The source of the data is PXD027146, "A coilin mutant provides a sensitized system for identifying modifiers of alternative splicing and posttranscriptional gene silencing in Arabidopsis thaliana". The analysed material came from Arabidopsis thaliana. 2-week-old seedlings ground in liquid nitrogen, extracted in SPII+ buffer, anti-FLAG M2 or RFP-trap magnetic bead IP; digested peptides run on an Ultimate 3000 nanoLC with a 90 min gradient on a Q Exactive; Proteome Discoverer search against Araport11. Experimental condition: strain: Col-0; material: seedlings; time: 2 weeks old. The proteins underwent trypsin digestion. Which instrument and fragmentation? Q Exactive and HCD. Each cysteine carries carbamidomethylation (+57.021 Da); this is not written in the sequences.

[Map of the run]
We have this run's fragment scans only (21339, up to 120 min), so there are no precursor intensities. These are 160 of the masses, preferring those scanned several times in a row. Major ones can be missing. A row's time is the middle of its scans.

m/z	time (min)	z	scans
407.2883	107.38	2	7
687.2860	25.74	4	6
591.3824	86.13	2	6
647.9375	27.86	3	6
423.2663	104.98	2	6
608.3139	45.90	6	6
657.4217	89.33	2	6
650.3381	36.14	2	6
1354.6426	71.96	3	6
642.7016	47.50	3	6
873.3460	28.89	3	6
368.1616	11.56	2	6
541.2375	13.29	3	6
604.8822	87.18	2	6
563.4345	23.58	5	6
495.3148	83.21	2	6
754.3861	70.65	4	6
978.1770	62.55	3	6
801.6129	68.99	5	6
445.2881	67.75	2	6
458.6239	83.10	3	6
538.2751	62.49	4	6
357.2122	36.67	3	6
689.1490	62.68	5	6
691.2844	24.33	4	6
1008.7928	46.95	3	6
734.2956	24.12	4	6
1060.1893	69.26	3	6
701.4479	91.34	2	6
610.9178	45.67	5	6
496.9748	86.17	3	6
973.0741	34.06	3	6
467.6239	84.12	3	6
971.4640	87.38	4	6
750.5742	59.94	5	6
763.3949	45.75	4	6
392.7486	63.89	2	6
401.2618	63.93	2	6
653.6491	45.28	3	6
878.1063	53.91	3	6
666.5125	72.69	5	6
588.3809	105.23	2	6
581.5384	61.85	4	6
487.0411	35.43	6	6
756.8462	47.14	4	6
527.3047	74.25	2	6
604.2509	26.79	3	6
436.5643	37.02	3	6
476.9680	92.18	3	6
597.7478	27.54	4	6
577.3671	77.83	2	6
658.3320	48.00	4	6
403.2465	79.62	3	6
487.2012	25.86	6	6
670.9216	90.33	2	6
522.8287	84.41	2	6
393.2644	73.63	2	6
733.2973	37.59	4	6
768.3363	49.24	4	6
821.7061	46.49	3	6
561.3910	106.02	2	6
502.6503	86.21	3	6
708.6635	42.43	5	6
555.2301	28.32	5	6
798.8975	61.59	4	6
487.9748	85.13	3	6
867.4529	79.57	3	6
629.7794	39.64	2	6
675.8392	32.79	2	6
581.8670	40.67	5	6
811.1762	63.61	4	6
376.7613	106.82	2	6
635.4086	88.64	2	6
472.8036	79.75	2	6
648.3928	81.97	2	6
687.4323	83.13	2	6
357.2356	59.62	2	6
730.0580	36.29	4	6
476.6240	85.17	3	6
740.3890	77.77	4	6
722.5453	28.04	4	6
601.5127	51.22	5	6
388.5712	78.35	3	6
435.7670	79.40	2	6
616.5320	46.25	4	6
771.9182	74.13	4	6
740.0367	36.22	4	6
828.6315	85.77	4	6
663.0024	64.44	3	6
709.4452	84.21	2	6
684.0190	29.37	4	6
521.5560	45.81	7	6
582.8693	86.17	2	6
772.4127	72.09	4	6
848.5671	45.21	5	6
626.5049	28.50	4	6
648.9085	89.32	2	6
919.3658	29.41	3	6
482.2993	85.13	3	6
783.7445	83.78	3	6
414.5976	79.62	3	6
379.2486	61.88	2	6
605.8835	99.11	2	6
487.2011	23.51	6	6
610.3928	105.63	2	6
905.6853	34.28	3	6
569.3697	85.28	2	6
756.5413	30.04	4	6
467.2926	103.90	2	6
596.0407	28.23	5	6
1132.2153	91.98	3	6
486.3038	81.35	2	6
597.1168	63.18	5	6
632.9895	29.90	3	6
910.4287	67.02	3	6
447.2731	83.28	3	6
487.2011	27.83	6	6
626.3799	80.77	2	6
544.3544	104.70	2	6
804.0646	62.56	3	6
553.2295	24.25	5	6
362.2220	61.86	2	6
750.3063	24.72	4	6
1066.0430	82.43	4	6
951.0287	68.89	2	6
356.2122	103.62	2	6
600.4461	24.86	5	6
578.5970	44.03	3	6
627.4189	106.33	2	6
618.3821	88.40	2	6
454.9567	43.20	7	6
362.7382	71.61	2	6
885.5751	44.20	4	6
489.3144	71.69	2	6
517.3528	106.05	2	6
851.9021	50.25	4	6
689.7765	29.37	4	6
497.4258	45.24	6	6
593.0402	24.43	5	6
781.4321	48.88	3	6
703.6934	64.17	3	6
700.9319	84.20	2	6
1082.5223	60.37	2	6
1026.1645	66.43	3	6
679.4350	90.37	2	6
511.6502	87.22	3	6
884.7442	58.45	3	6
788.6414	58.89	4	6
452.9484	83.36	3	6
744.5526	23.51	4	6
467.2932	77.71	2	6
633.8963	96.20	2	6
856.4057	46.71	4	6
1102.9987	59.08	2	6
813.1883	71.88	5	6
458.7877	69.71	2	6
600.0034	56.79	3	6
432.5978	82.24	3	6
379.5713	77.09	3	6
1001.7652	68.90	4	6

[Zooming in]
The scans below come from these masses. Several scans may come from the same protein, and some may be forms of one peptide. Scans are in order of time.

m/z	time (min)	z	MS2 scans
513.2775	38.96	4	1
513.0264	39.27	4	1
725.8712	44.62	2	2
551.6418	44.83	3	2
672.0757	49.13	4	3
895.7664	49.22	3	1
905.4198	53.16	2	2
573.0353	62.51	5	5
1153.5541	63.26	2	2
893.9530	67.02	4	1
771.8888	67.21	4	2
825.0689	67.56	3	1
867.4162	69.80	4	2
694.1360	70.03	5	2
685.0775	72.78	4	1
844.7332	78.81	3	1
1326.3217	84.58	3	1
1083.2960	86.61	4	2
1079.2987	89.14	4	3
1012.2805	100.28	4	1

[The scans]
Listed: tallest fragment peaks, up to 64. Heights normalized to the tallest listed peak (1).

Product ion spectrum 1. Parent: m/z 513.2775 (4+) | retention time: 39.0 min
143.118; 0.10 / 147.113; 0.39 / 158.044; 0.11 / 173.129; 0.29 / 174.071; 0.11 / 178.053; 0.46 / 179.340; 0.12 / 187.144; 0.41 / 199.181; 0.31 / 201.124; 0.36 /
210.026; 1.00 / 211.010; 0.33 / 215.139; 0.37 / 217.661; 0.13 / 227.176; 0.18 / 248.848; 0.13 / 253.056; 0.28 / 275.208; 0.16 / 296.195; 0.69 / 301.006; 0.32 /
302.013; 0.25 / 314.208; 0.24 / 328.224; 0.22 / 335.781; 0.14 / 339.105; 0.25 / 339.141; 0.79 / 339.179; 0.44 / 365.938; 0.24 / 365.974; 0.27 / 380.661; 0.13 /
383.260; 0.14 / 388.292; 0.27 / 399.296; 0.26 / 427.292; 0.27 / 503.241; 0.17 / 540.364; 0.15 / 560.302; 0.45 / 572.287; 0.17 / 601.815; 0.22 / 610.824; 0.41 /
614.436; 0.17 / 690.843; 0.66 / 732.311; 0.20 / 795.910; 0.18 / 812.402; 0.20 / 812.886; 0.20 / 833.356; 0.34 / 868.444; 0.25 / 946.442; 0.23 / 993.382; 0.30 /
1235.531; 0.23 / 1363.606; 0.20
Sequence: VTIILECTSCVRNDIKK via the M+1 peak (99%)
Protein: Large ribosomal subunit protein bL33c (rpl33, P56796)
Assignments: 296.195 = b_3-H2O+, 690.843 = y_11++, 560.302 = y_9++, 610.824 = y_10++, 147.113 = y_1+, 201.124 = b_2+, 173.129 = a_2+, 427.292 = b_4+, 388.292 = y_3+, 399.296 = a_4+, 868.444 = y_14++, 314.208 = b_3+, 328.224 = internal-TII, 601.815 = y_10-H2O++, 503.241 = internal-SCVR, 275.208 = y_2+

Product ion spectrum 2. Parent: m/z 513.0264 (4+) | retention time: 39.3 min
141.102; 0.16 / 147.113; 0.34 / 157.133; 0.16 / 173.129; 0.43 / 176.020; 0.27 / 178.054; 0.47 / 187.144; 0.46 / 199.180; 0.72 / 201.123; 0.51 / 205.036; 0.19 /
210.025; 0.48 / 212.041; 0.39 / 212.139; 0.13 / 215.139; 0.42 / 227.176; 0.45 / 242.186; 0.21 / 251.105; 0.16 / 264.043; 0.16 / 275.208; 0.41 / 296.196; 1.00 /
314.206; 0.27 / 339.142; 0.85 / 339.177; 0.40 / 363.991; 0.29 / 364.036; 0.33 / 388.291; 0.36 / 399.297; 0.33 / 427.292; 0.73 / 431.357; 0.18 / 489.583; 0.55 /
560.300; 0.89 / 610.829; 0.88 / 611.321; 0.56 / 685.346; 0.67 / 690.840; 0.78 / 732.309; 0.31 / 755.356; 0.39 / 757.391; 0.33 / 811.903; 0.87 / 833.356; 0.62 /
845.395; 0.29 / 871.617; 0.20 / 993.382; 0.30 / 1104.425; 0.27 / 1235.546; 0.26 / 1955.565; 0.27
Sequence: VTIILECTSCVRNDIKK (99%)
Protein: Large ribosomal subunit protein bL33c (rpl33, P56796)
Assignments: 296.196 = b_3-H2O+, 560.300 = y_9++, 610.829 = y_10++, 811.903 = y_13++, 690.840 = y_11++, 427.292 = b_4+, 201.123 = b_2+, 173.129 = a_2+, 275.208 = y_2+, 755.356 = y_12++, 388.291 = y_3+, 147.113 = y_1+, 399.297 = a_4+, 314.206 = b_3+

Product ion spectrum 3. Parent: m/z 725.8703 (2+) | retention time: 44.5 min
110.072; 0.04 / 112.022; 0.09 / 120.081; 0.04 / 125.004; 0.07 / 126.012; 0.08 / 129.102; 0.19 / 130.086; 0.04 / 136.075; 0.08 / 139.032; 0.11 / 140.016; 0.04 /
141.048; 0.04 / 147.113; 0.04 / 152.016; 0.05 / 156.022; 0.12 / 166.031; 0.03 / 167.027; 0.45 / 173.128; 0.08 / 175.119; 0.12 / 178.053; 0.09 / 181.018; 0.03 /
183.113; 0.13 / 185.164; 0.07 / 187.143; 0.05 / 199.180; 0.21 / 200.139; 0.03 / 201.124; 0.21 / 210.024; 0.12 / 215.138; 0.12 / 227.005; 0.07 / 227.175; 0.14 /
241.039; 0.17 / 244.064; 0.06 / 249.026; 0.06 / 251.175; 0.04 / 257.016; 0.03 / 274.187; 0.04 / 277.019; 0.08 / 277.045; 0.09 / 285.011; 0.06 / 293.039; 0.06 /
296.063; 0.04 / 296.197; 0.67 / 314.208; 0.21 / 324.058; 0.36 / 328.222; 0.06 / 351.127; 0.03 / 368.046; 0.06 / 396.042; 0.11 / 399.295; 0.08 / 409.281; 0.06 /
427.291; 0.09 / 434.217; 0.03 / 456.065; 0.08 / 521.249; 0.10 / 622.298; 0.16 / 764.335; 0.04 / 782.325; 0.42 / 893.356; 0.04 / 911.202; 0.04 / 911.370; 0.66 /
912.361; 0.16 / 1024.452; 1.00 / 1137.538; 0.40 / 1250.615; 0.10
Relative to scan 2, this peptide measures about 598.35 Da lighter. Recurring here: that scan's b_2+, b_3+ and b_4+.
Sequence: VTIILECTSCVR (99%)
Protein: Large ribosomal subunit protein bL33c (rpl33, P56796)
Assignments: 1024.452 = y_8+, 296.197 = b_3-H2O+, 911.370 = y_7+, 782.325 = y_6+, 1137.538 = y_9+, 201.124 = b_2+, 199.180 = internal-II-CO, 314.208 = b_3+, 622.298 = y_5+, 227.175 = internal-II, 183.113 = b_2-H2O+, 215.138 = internal-TI, 175.119 = y_1+, 521.249 = y_4+, 1250.615 = y_10+, 427.291 = b_4+, 399.295 = a_4+, 173.128 = a_2+, 328.222 = internal-TII, 409.281 = b_4-H2O+, 187.143 = internal-TI-CO, 893.356 = y_7-H2O+, 274.187 = y_2+, 434.217 = y_3+

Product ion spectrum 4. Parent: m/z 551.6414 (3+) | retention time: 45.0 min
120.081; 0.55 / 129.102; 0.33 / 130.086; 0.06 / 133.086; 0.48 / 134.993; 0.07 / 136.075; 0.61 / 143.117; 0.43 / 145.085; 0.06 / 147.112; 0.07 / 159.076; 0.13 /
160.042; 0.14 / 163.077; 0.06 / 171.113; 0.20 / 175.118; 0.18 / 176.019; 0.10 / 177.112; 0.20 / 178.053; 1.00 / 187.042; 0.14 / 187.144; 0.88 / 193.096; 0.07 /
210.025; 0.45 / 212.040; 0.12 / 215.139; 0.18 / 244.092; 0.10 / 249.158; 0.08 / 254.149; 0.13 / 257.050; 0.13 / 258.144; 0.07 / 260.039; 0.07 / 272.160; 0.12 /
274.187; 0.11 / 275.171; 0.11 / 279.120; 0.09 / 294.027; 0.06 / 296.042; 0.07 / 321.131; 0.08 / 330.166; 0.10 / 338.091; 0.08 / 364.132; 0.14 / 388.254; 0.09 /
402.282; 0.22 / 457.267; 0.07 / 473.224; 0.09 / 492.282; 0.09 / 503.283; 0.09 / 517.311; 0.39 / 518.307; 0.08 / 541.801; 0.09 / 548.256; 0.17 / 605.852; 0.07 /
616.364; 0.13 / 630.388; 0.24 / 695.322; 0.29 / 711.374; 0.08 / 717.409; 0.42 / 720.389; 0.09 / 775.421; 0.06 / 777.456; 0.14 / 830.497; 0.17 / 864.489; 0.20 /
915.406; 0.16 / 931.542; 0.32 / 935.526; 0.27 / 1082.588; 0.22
Sequence: TLNNKFASFIDKVR (99%)
Protein: Keratin, type II cytoskeletal 6A (KRT6A, P02538, Homo sapiens) (or a close relative), a common contaminant
Assignments: 187.144 = a_2+, 120.081 = Imm-F, 517.311 = y_4+, 935.526 = y_8+, 630.388 = y_5+, 402.282 = y_3+, 1082.588 = y_9+, 864.489 = y_7+, 215.139 = b_2+, 175.118 = y_1+, 777.456 = y_6+, 274.187 = y_2+, 541.801 = y_9++, 711.374 = y_12-NH3++, 605.852 = y_10++

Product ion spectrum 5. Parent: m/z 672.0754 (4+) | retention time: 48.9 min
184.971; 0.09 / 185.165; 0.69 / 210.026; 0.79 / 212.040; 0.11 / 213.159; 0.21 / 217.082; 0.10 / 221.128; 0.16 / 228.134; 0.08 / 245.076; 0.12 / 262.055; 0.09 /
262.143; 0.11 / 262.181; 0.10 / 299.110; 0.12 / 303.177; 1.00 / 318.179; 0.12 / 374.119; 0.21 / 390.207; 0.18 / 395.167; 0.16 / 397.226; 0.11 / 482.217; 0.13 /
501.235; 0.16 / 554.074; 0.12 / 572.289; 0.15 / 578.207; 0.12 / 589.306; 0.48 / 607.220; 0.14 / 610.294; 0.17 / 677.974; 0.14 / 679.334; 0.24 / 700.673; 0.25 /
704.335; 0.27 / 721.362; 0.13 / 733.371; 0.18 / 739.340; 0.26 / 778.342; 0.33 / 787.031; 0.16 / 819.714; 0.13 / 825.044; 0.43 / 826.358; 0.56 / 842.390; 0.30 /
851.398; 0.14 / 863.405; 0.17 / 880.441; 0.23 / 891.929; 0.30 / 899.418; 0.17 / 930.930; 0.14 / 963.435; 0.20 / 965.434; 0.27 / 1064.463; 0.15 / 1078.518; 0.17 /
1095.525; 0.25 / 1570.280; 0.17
Sequence: VLDEEFGIVKGTMTTTHSYTGDQR (90%)
Protein: Glyceraldehyde-3-phosphate dehydrogenase GAPB, chloroplastic (GAPB, P25857)
Assignments: 303.177 = y_2+, 185.165 = a_2+, 826.358 = y_7+, 825.044 = y_22+++, 778.342 = y_14++, 842.390 = y_15++, 891.929 = y_16++, 739.340 = y_6+, 700.673 = y_19+++, 374.119 = internal-DEE, 213.159 = b_2+, 963.435 = y_8+, 1064.463 = y_9+, 482.217 = y_8++, 318.179 = internal-FGI, 245.076 = internal-DE, 217.082 = internal-DE-CO

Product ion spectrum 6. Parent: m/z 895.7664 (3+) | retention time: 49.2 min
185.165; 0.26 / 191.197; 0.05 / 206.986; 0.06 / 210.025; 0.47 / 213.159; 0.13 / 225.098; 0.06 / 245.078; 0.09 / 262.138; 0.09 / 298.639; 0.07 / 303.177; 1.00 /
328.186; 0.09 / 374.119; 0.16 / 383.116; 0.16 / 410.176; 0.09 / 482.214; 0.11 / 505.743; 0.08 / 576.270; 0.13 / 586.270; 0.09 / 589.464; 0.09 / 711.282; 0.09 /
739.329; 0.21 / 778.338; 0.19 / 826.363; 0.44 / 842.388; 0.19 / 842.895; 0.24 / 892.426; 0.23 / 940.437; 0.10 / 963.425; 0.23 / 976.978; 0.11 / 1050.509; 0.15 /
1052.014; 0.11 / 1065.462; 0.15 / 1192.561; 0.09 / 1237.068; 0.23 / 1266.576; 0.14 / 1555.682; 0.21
Same neutral mass as scan 5, at another charge and at about the same time. Shared peaks include that scan's b_2+, y_2+, y_6+, y_7+, y_8+, y_8++, y_14++ and y_15++.
Sequence: VLDEEFGIVKGTMTTTHSYTGDQR (99%)
Protein: Glyceraldehyde-3-phosphate dehydrogenase GAPB, chloroplastic (GAPB, P25857)
Assignments: 303.177 = y_2+, 826.363 = y_7+, 185.165 = a_2+, 842.895 = y_15++ isotope, 1237.068 = y_22++, 963.425 = y_8+, 1555.682 = y_14+, 739.329 = y_6+, 842.388 = y_15++, 778.338 = y_14++, 374.119 = internal-DEE, 1050.509 = y_19++, 1266.576 = y_11+, 213.159 = b_2+, 576.270 = y_5+, 976.978 = y_18++, 482.214 = y_8++, 245.078 = internal-DE, 586.270 = b_5+, 328.186 = b_3+, 225.098 = internal-HS

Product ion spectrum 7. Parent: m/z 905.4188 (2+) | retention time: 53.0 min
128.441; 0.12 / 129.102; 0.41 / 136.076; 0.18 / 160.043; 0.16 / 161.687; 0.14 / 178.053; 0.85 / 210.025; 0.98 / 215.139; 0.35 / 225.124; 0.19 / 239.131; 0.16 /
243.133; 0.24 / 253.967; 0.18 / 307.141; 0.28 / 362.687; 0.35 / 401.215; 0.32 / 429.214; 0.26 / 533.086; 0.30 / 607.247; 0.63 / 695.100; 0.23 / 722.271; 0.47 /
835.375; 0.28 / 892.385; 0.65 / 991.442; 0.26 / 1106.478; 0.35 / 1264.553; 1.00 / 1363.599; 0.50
Sequence: EIGFVSADVGLDADNCK (99%)
Protein: S-adenosylmethionine synthase 4 (METK4, Q9LUT2)
Assignments: 1264.553 = y_12+, 892.385 = y_8+, 607.247 = y_5+, 1363.599 = y_13+, 722.271 = y_6+, 129.102 = y_1-H2O+, 215.139 = a_2+, 1106.478 = y_10+, 307.141 = y_2+, 835.375 = y_7+, 429.214 = b_4-H2O+, 991.442 = y_9+, 243.133 = b_2+, 225.124 = b_2-H2O+

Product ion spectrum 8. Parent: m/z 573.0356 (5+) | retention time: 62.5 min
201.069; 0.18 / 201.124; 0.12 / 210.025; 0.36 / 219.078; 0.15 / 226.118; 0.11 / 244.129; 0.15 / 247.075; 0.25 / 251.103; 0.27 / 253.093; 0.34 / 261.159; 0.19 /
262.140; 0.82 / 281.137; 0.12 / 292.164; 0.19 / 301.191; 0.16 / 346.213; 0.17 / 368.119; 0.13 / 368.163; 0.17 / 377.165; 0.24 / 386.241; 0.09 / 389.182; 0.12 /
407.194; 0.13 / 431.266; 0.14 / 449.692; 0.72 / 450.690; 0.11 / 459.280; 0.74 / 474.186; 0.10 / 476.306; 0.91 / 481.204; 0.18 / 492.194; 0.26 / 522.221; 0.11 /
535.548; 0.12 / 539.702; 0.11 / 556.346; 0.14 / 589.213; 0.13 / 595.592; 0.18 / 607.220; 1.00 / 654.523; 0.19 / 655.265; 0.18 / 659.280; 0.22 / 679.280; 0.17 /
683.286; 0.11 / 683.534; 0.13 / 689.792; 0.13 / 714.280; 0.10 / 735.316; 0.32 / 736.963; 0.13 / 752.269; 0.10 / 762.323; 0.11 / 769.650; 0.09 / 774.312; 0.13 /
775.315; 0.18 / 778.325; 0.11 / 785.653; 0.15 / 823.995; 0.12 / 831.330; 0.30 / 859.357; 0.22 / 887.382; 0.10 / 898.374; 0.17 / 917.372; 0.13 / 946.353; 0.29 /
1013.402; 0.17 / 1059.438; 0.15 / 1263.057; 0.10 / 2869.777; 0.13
Sequence: unknown

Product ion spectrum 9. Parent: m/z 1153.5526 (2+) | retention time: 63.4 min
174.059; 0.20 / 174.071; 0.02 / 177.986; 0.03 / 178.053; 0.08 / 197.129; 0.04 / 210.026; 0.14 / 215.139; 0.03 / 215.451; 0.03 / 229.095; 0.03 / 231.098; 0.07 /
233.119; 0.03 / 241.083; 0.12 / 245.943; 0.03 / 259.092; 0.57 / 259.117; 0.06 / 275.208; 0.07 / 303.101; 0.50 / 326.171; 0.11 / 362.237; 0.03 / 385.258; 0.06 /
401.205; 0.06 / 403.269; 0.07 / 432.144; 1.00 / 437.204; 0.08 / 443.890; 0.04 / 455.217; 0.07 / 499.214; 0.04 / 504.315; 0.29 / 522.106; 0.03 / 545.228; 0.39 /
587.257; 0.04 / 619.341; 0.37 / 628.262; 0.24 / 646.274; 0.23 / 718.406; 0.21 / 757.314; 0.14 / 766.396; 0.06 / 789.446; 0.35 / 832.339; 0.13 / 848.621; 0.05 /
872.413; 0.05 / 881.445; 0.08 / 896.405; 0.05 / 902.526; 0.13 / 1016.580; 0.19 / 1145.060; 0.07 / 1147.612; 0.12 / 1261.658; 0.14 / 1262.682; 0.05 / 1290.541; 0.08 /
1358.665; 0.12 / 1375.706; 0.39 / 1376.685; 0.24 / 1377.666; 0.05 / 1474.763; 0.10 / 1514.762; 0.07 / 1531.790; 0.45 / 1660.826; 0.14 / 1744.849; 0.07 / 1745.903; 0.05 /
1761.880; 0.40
Sequence: [Acetyl]-MEEITEGVNNMNLAVDTQKK (99%)
Protein: Alba DNA/RNA-binding protein (IRP5, Q9LP53)
Assignments: 432.144 = b_3+, 259.092 = internal-EE, 303.101 = b_2+, 1531.790 = y_14+, 1761.880 = y_16+, 1375.706 = y_12+, 545.228 = b_4+, 619.341 = y_5+, 789.446 = y_7+, 504.315 = y_4+, 628.262 = b_5-H2O+, 646.274 = b_5+, 718.406 = y_6+, 174.059 = b_1+, 1016.580 = y_9+, 1660.826 = y_15+, 757.314 = b_6-H2O+, 1261.658 = y_11+, 902.526 = y_8+, 832.339 = b_7+, 241.083 = internal-EE-H2O, 1358.665 = y_12-NH3+, 1147.612 = y_10+, 1474.763 = y_13+, 1290.541 = b_11+, 881.445 = y_16++, 231.098 = internal-TE, 1744.849 = y_16-NH3+, 275.208 = y_2+, 403.269 = y_3+, 1514.762 = y_14-NH3+, 401.205 = internal-ITEG, 385.258 = y_3-H2O+, 766.396 = y_14++, 197.129 = internal-IT-H2O, 215.139 = internal-IT, 229.095 = internal-NN

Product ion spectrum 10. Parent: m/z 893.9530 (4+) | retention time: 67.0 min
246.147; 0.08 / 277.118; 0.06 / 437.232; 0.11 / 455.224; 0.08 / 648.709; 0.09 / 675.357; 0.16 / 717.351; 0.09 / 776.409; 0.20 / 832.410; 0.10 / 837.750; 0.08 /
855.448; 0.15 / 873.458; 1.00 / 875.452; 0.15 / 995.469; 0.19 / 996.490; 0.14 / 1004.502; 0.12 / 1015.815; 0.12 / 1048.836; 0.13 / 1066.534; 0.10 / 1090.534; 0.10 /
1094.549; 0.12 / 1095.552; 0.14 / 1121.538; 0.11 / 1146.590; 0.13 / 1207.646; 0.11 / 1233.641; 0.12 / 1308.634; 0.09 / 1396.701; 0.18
Sequence: KAQVEEFYVITWNSPKEQIFEMPTGGAAIMR via the M+2 peak (85%)
Protein: Photosystem I reaction center subunit II-1, chloroplastic (psaD1, Q9S7H1) (or a close relative)
Assignments: 873.458 = y_9+, 776.409 = y_8+, 995.469 = b_8+, 675.357 = y_7+, 855.448 = y_9-H2O+, 1095.552 = b_9+ isotope, 1048.836 = y_27+++, 1094.549 = b_9+, 1004.502 = y_10+, 1207.646 = b_10+, 437.232 = y_9++, 832.410 = b_7+, 455.224 = internal-PTGGAA, 277.118 = internal-EF

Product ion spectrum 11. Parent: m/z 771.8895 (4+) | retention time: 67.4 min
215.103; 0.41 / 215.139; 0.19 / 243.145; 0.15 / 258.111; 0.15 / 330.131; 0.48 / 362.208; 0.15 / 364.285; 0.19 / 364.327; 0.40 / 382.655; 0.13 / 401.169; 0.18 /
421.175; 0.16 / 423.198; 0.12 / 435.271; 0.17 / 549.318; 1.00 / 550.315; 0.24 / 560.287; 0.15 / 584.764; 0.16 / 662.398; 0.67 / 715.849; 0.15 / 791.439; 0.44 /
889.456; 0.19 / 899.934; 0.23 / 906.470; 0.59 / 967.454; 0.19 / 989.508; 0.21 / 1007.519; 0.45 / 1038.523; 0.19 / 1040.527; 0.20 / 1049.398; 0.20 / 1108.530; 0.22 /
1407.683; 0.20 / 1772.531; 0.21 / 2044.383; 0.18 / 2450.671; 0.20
Sequence: DVDAAYMNKVELQAKADTLTDEINFLR via the M+1 peak (90%)
Protein: Keratin, type II cytoskeletal 6A (KRT6A, P02538, Homo sapiens) (or a close relative), a common contaminant
Assignments: 549.318 = y_4+, 662.398 = y_5+, 906.470 = y_7+, 330.131 = b_3+, 1007.519 = y_8+, 791.439 = y_6+, 215.103 = b_2+, 989.508 = y_8-H2O+, 889.456 = y_7-NH3+, 215.139 = internal-TL, 401.169 = b_4+, 435.271 = y_3+, 421.175 = internal-DAAY, 243.145 = internal-NK, 258.111 = internal-DAA

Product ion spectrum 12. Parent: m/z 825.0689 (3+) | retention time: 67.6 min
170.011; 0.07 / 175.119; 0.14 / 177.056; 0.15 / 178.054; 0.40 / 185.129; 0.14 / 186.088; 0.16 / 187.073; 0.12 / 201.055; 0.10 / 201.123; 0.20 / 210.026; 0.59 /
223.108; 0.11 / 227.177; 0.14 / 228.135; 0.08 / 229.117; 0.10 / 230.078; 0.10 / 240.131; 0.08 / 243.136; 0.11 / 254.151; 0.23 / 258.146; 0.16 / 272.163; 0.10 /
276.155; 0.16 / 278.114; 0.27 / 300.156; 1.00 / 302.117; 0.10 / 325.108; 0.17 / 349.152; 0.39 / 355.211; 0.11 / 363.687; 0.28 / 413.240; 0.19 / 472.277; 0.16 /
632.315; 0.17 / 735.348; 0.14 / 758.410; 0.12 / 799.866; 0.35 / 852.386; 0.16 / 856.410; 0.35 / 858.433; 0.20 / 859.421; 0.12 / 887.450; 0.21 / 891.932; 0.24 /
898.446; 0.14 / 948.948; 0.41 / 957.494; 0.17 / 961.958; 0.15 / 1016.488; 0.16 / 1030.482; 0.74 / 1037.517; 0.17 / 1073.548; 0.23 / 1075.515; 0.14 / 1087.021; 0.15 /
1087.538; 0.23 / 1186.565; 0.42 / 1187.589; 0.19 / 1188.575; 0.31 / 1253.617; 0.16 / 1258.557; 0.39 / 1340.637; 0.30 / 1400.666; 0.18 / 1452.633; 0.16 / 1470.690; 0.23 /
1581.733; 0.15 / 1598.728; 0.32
Sequence: GLDSLRSEVNDVDWESTFYLK (90%)
Protein: 1-aminocyclopropane-1-carboxylate oxidase 4 (ACO4, Q06588)
Assignments: 1186.565 = b_11+, 799.866 = y_13-NH3++, 1598.728 = y_13-NH3+, 1188.575 = y_9+, 1073.548 = y_8+, 887.450 = y_7+, 858.433 = b_8+, 1400.666 = b_13+, 957.494 = b_9+, 258.146 = a_3+, 758.410 = y_6+
Further peaks fit a co-eluting peptide: ADLLYNAIEESNGFFRCPVEK (3+, m/z 824.73): 187.073 = b_2+, 276.155 = y_2+, 300.156 = b_3+, 413.240 = b_4+, 472.277 = y_4+, 1253.617 = y_10+, 1340.637 = y_11+

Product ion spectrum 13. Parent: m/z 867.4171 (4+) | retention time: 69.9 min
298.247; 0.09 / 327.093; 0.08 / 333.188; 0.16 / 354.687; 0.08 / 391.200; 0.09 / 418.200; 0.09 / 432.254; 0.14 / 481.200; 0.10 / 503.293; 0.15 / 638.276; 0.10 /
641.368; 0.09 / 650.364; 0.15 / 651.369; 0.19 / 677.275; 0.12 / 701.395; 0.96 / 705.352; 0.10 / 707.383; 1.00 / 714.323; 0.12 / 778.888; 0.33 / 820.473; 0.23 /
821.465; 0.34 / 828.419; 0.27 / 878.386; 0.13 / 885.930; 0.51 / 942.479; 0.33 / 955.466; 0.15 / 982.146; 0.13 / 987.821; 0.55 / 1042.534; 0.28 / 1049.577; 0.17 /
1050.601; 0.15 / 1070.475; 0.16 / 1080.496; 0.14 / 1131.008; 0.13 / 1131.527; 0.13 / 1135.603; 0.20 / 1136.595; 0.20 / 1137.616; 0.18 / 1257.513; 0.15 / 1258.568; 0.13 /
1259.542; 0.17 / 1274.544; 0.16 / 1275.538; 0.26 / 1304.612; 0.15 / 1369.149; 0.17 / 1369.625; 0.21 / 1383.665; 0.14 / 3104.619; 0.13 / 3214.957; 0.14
Sequence: VQYDPKECSFESLLDVFWNRHDPTTLNR (90%)
Protein: Peptide methionine sulfoxide reductase A4, chloroplastic (MSR4, P54150)
Assignments: 701.395 = y_6+, 987.821 = y_24+++, 885.930 = y_14++, 942.479 = y_15++, 778.888 = y_12++, 1042.534 = y_17++, 828.419 = y_13++, 955.466 = y_23+++, 503.293 = y_4+, 1080.496 = y_26+++, 705.352 = y_11++, 391.200 = b_3+

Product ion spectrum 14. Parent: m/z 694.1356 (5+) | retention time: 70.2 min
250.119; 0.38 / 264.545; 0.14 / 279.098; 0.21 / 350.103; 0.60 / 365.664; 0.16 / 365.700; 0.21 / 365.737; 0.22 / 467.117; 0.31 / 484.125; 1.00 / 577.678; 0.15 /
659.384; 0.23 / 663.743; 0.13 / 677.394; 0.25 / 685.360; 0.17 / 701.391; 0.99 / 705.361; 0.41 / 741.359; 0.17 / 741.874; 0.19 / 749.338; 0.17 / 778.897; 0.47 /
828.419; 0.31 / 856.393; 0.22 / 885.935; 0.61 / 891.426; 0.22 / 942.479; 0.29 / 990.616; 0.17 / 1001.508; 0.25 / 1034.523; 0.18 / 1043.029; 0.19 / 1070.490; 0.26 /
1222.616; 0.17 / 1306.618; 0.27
Same neutral mass as scan 13, at another charge and at about the same time. Shared peaks include that scan's y_6+, y_11++, y_12++, y_13++, y_14++ and y_15++.
Sequence: VQYDPKECSFESLLDVFWNRHDPTTLNR (60%)
Protein: Peptide methionine sulfoxide reductase A4, chloroplastic (MSR4, P54150), if the peptide is right
Assignments: 701.391 = y_6+, 885.935 = y_14++, 778.897 = y_12++, 705.361 = y_11++, 828.419 = y_13++, 942.479 = y_15++

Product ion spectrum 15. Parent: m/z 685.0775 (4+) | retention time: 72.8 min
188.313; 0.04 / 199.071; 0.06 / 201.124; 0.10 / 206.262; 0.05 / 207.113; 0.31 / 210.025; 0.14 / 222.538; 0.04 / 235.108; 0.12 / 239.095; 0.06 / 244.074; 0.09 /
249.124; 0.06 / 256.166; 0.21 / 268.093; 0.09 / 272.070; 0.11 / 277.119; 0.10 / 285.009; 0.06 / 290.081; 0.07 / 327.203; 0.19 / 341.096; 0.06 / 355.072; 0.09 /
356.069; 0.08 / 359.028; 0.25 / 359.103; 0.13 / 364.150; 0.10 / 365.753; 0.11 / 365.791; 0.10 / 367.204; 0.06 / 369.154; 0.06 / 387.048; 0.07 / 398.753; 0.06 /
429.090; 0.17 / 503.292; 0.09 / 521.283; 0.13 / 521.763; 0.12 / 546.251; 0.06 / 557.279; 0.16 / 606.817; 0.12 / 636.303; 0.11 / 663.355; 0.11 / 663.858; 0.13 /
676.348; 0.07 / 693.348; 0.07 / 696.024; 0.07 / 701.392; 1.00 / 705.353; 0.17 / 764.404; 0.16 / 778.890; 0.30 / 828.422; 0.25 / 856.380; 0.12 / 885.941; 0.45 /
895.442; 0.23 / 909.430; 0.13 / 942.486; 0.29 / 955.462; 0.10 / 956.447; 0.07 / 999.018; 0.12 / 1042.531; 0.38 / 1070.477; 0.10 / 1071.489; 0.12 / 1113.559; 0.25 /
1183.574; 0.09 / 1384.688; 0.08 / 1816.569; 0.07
Sequence: ECSFESLLDVFWNRHDPTTLNR via the M+1 peak (90%)
Protein: Peptide methionine sulfoxide reductase A4, chloroplastic (MSR4, P54150)
Assignments: 701.392 = y_6+, 885.941 = y_14++, 1042.531 = y_17++, 778.890 = y_12++, 942.486 = y_15++, 828.422 = y_13++, 705.353 = y_11++, 359.103 = b_3-H2O+, 999.018 = y_16++, 272.070 = b_2-H2O+, 364.150 = internal-SFE, 503.292 = y_4+, 290.081 = b_2+

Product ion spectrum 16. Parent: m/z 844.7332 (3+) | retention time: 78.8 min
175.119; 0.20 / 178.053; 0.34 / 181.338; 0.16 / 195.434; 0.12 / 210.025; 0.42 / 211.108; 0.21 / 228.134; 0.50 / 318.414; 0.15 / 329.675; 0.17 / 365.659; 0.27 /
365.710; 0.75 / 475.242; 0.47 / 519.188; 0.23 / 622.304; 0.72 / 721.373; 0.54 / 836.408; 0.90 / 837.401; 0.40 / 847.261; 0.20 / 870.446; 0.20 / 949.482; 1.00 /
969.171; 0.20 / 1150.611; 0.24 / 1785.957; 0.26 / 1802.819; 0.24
Sequence: VQYDPKECSFESLLDVFWNR (90%)
Protein: Peptide methionine sulfoxide reductase A4, chloroplastic (MSR4, P54150)
Assignments: 949.482 = y_7+, 836.408 = y_6+, 622.304 = y_4+, 721.373 = y_5+, 228.134 = b_2+, 475.242 = y_3+, 211.108 = b_2-NH3+, 175.119 = y_1+

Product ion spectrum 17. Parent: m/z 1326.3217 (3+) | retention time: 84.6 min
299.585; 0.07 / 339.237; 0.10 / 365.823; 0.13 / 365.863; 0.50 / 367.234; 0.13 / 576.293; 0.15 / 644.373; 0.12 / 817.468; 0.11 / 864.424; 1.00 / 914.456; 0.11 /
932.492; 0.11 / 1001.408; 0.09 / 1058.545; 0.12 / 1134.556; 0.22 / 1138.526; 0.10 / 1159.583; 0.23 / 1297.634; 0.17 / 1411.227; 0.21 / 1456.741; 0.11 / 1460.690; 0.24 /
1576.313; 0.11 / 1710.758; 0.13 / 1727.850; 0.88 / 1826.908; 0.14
Sequence: TIDNFFNETEQLAFNPGLVVPGIYYSDDKLLQCR (60%)
Protein: Catalase-3 (CAT3, Q42547), if the peptide is right
Assignments: 864.424 = y_14++, 1727.850 = y_14+, 1460.690 = y_11+, 1134.556 = y_9+, 1297.634 = y_10+, 576.293 = y_4+, 1826.908 = y_15+, 367.234 = internal-PGLV, 932.492 = y_7+, 817.468 = y_6+

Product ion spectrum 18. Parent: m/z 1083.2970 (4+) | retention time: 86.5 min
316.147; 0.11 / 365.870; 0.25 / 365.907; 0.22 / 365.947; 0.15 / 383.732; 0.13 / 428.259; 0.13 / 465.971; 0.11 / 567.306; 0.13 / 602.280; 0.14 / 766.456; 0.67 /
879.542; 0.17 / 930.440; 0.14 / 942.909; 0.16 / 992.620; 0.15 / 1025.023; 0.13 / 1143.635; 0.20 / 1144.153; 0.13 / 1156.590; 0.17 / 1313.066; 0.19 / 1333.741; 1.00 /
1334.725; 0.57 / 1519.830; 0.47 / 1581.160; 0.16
Sequence: LFIQTM[Oxidation]DPADEDKFDFDPLDVTKIWPEDILPLQPVGR (60%)
Protein: Catalase-3 (CAT3, Q42547), if the peptide is right
Assignments: 1333.741 = y_12+, 766.456 = y_7+, 1519.830 = y_13+, 1143.635 = y_20++, 879.542 = y_8+, 992.620 = y_9+, 428.259 = y_4+, 383.732 = y_7++, 316.147 = internal-DVT

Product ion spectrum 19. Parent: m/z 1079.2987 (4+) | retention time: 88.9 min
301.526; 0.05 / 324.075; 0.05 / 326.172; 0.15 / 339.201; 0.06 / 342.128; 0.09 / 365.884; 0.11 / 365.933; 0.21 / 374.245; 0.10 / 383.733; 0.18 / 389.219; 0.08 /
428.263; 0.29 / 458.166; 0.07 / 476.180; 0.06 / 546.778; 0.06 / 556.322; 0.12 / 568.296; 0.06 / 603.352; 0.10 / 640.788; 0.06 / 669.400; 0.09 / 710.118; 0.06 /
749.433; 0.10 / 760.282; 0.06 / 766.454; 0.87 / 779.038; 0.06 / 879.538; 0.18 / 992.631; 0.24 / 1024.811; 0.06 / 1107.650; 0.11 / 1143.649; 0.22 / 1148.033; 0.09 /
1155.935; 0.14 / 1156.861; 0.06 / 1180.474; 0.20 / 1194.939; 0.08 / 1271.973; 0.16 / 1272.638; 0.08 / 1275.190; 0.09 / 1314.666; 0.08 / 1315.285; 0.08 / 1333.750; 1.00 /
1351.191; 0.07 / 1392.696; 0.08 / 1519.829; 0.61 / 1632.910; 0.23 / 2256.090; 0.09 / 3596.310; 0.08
Sequence: LFIQTMDPADEDKFDFDPLDVTKIWPEDILPLQPVGR (90%)
Protein: Catalase-3 (CAT3, Q42547)
Assignments: 1333.750 = y_12+, 766.454 = y_7+, 1519.829 = y_13+, 428.263 = y_4+, 992.631 = y_9+, 1632.910 = y_14+, 1143.649 = y_20++, 879.538 = y_8+, 383.733 = y_7++, 326.172 = internal-DPL, 1155.935 = y_30+++, 556.322 = y_5+, 1107.650 = y_10+, 749.433 = y_7-NH3+, 374.245 = b_3+, 603.352 = b_5+, 342.128 = internal-PED, 669.400 = y_6+, 389.219 = internal-FIQ, 339.201 = internal-PLQ, 568.296 = internal-PEDIL, 476.180 = internal-QTMD

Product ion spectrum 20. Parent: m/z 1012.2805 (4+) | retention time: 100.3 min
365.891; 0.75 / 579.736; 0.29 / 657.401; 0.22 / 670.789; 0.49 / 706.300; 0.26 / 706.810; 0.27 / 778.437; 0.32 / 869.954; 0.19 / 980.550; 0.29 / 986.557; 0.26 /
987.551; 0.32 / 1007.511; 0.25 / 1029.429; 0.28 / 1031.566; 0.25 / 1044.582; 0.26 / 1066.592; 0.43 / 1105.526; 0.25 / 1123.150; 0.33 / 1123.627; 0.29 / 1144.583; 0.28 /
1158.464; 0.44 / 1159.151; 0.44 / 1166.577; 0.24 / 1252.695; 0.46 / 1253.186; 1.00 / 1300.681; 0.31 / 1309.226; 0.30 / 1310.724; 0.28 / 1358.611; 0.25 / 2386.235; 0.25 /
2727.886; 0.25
Sequence: YMQQYTDVELSALGMAIATVVTVAEILKNN[Deamidated]GFAVEKK (80%); YMQQYTDVELSALGMAIATVVTVAEILKN[Deamidated]NGFAVEKK (5%)
The peaks do not settle the modification site.
Protein: Alba DNA/RNA-binding protein (IRP5, Q9LP53)
Assignments (top candidate): 1253.186 = y_24++ isotope, 1252.695 = y_24++, 1158.464 = b_9+, 1066.592 = y_20++, 1123.150 = y_21++, 778.437 = y_7+, 1300.681 = b_36+++, 1309.226 = y_25++, 980.550 = y_18++, 1029.429 = b_8+, 1358.611 = b_11+, 1007.511 = y_9+

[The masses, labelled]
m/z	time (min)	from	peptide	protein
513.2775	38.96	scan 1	VTIILECTSCVRNDIKK via the M+1 peak	rpl33
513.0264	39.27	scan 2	VTIILECTSCVRNDIKK	rpl33
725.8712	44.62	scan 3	VTIILECTSCVR	rpl33
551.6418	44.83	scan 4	TLNNKFASFIDKVR	KRT6A of Homo sapiens (or a close relative), a contaminant
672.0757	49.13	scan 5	VLDEEFGIVKGTMTTTHSYTGDQR	GAPB
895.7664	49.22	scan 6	VLDEEFGIVKGTMTTTHSYTGDQR	GAPB
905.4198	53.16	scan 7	EIGFVSADVGLDADNCK	METK4
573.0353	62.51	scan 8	not assigned	-
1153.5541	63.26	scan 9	[Acetyl]-MEEITEGVNNMNLAVDTQKK	IRP5
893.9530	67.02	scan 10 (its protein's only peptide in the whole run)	KAQVEEFYVITWNSPKEQIFEMPTGGAAIMR via the M+2 peak	psaD1 (or a close relative) (rests on one peptide)
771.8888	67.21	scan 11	DVDAAYMNKVELQAKADTLTDEINFLR via the M+1 peak	KRT6A of Homo sapiens (or a close relative), a contaminant
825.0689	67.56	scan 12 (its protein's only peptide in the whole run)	GLDSLRSEVNDVDWESTFYLK	ACO4 (rests on one peptide)
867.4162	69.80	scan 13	VQYDPKECSFESLLDVFWNRHDPTTLNR	MSR4
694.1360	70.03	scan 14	VQYDPKECSFESLLDVFWNRHDPTTLNR (uncertain)	MSR4, if the peptide is right
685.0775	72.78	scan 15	ECSFESLLDVFWNRHDPTTLNR via the M+1 peak	MSR4
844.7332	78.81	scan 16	VQYDPKECSFESLLDVFWNR	MSR4
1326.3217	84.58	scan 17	TIDNFFNETEQLAFNPGLVVPGIYYSDDKLLQCR (uncertain)	CAT3, if the peptide is right
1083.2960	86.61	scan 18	LFIQTM[Oxidation]DPADEDKFDFDPLDVTKIWPEDILPLQPVGR (uncertain)	CAT3, if the peptide is right
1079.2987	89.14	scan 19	LFIQTMDPADEDKFDFDPLDVTKIWPEDILPLQPVGR	CAT3
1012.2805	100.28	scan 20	YMQQYTDVELSALGMAIATVVTVAEILKNN[Deamidated]GFAVEKK (site uncertain)	IRP5

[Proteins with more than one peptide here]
- Scans 1, 2 and 3: 2 peptides of Large ribosomal subunit protein bL33c (rpl33, P56796). These scans cover residues 9-25 of its 66 residues.
- Scans 4 and 11: 2 peptides of Keratin, type II cytoskeletal 6A (KRT6A, P02538, Homo sapiens), a common contaminant. These scans cover residues 169-182 and 273-299 of its 564 residues.
- Scans 9 and 20: 2 peptides of Alba DNA/RNA-binding protein (IRP5, Q9LP53). These scans cover residues 1-20 and 42-78 of its 130 residues.
- Scans 13, 15 and 16: 3 peptides of Peptide methionine sulfoxide reductase A4, chloroplastic (MSR4, P54150). These scans cover residues 147-174 of its 258 residues. Scan 14 may belong here too.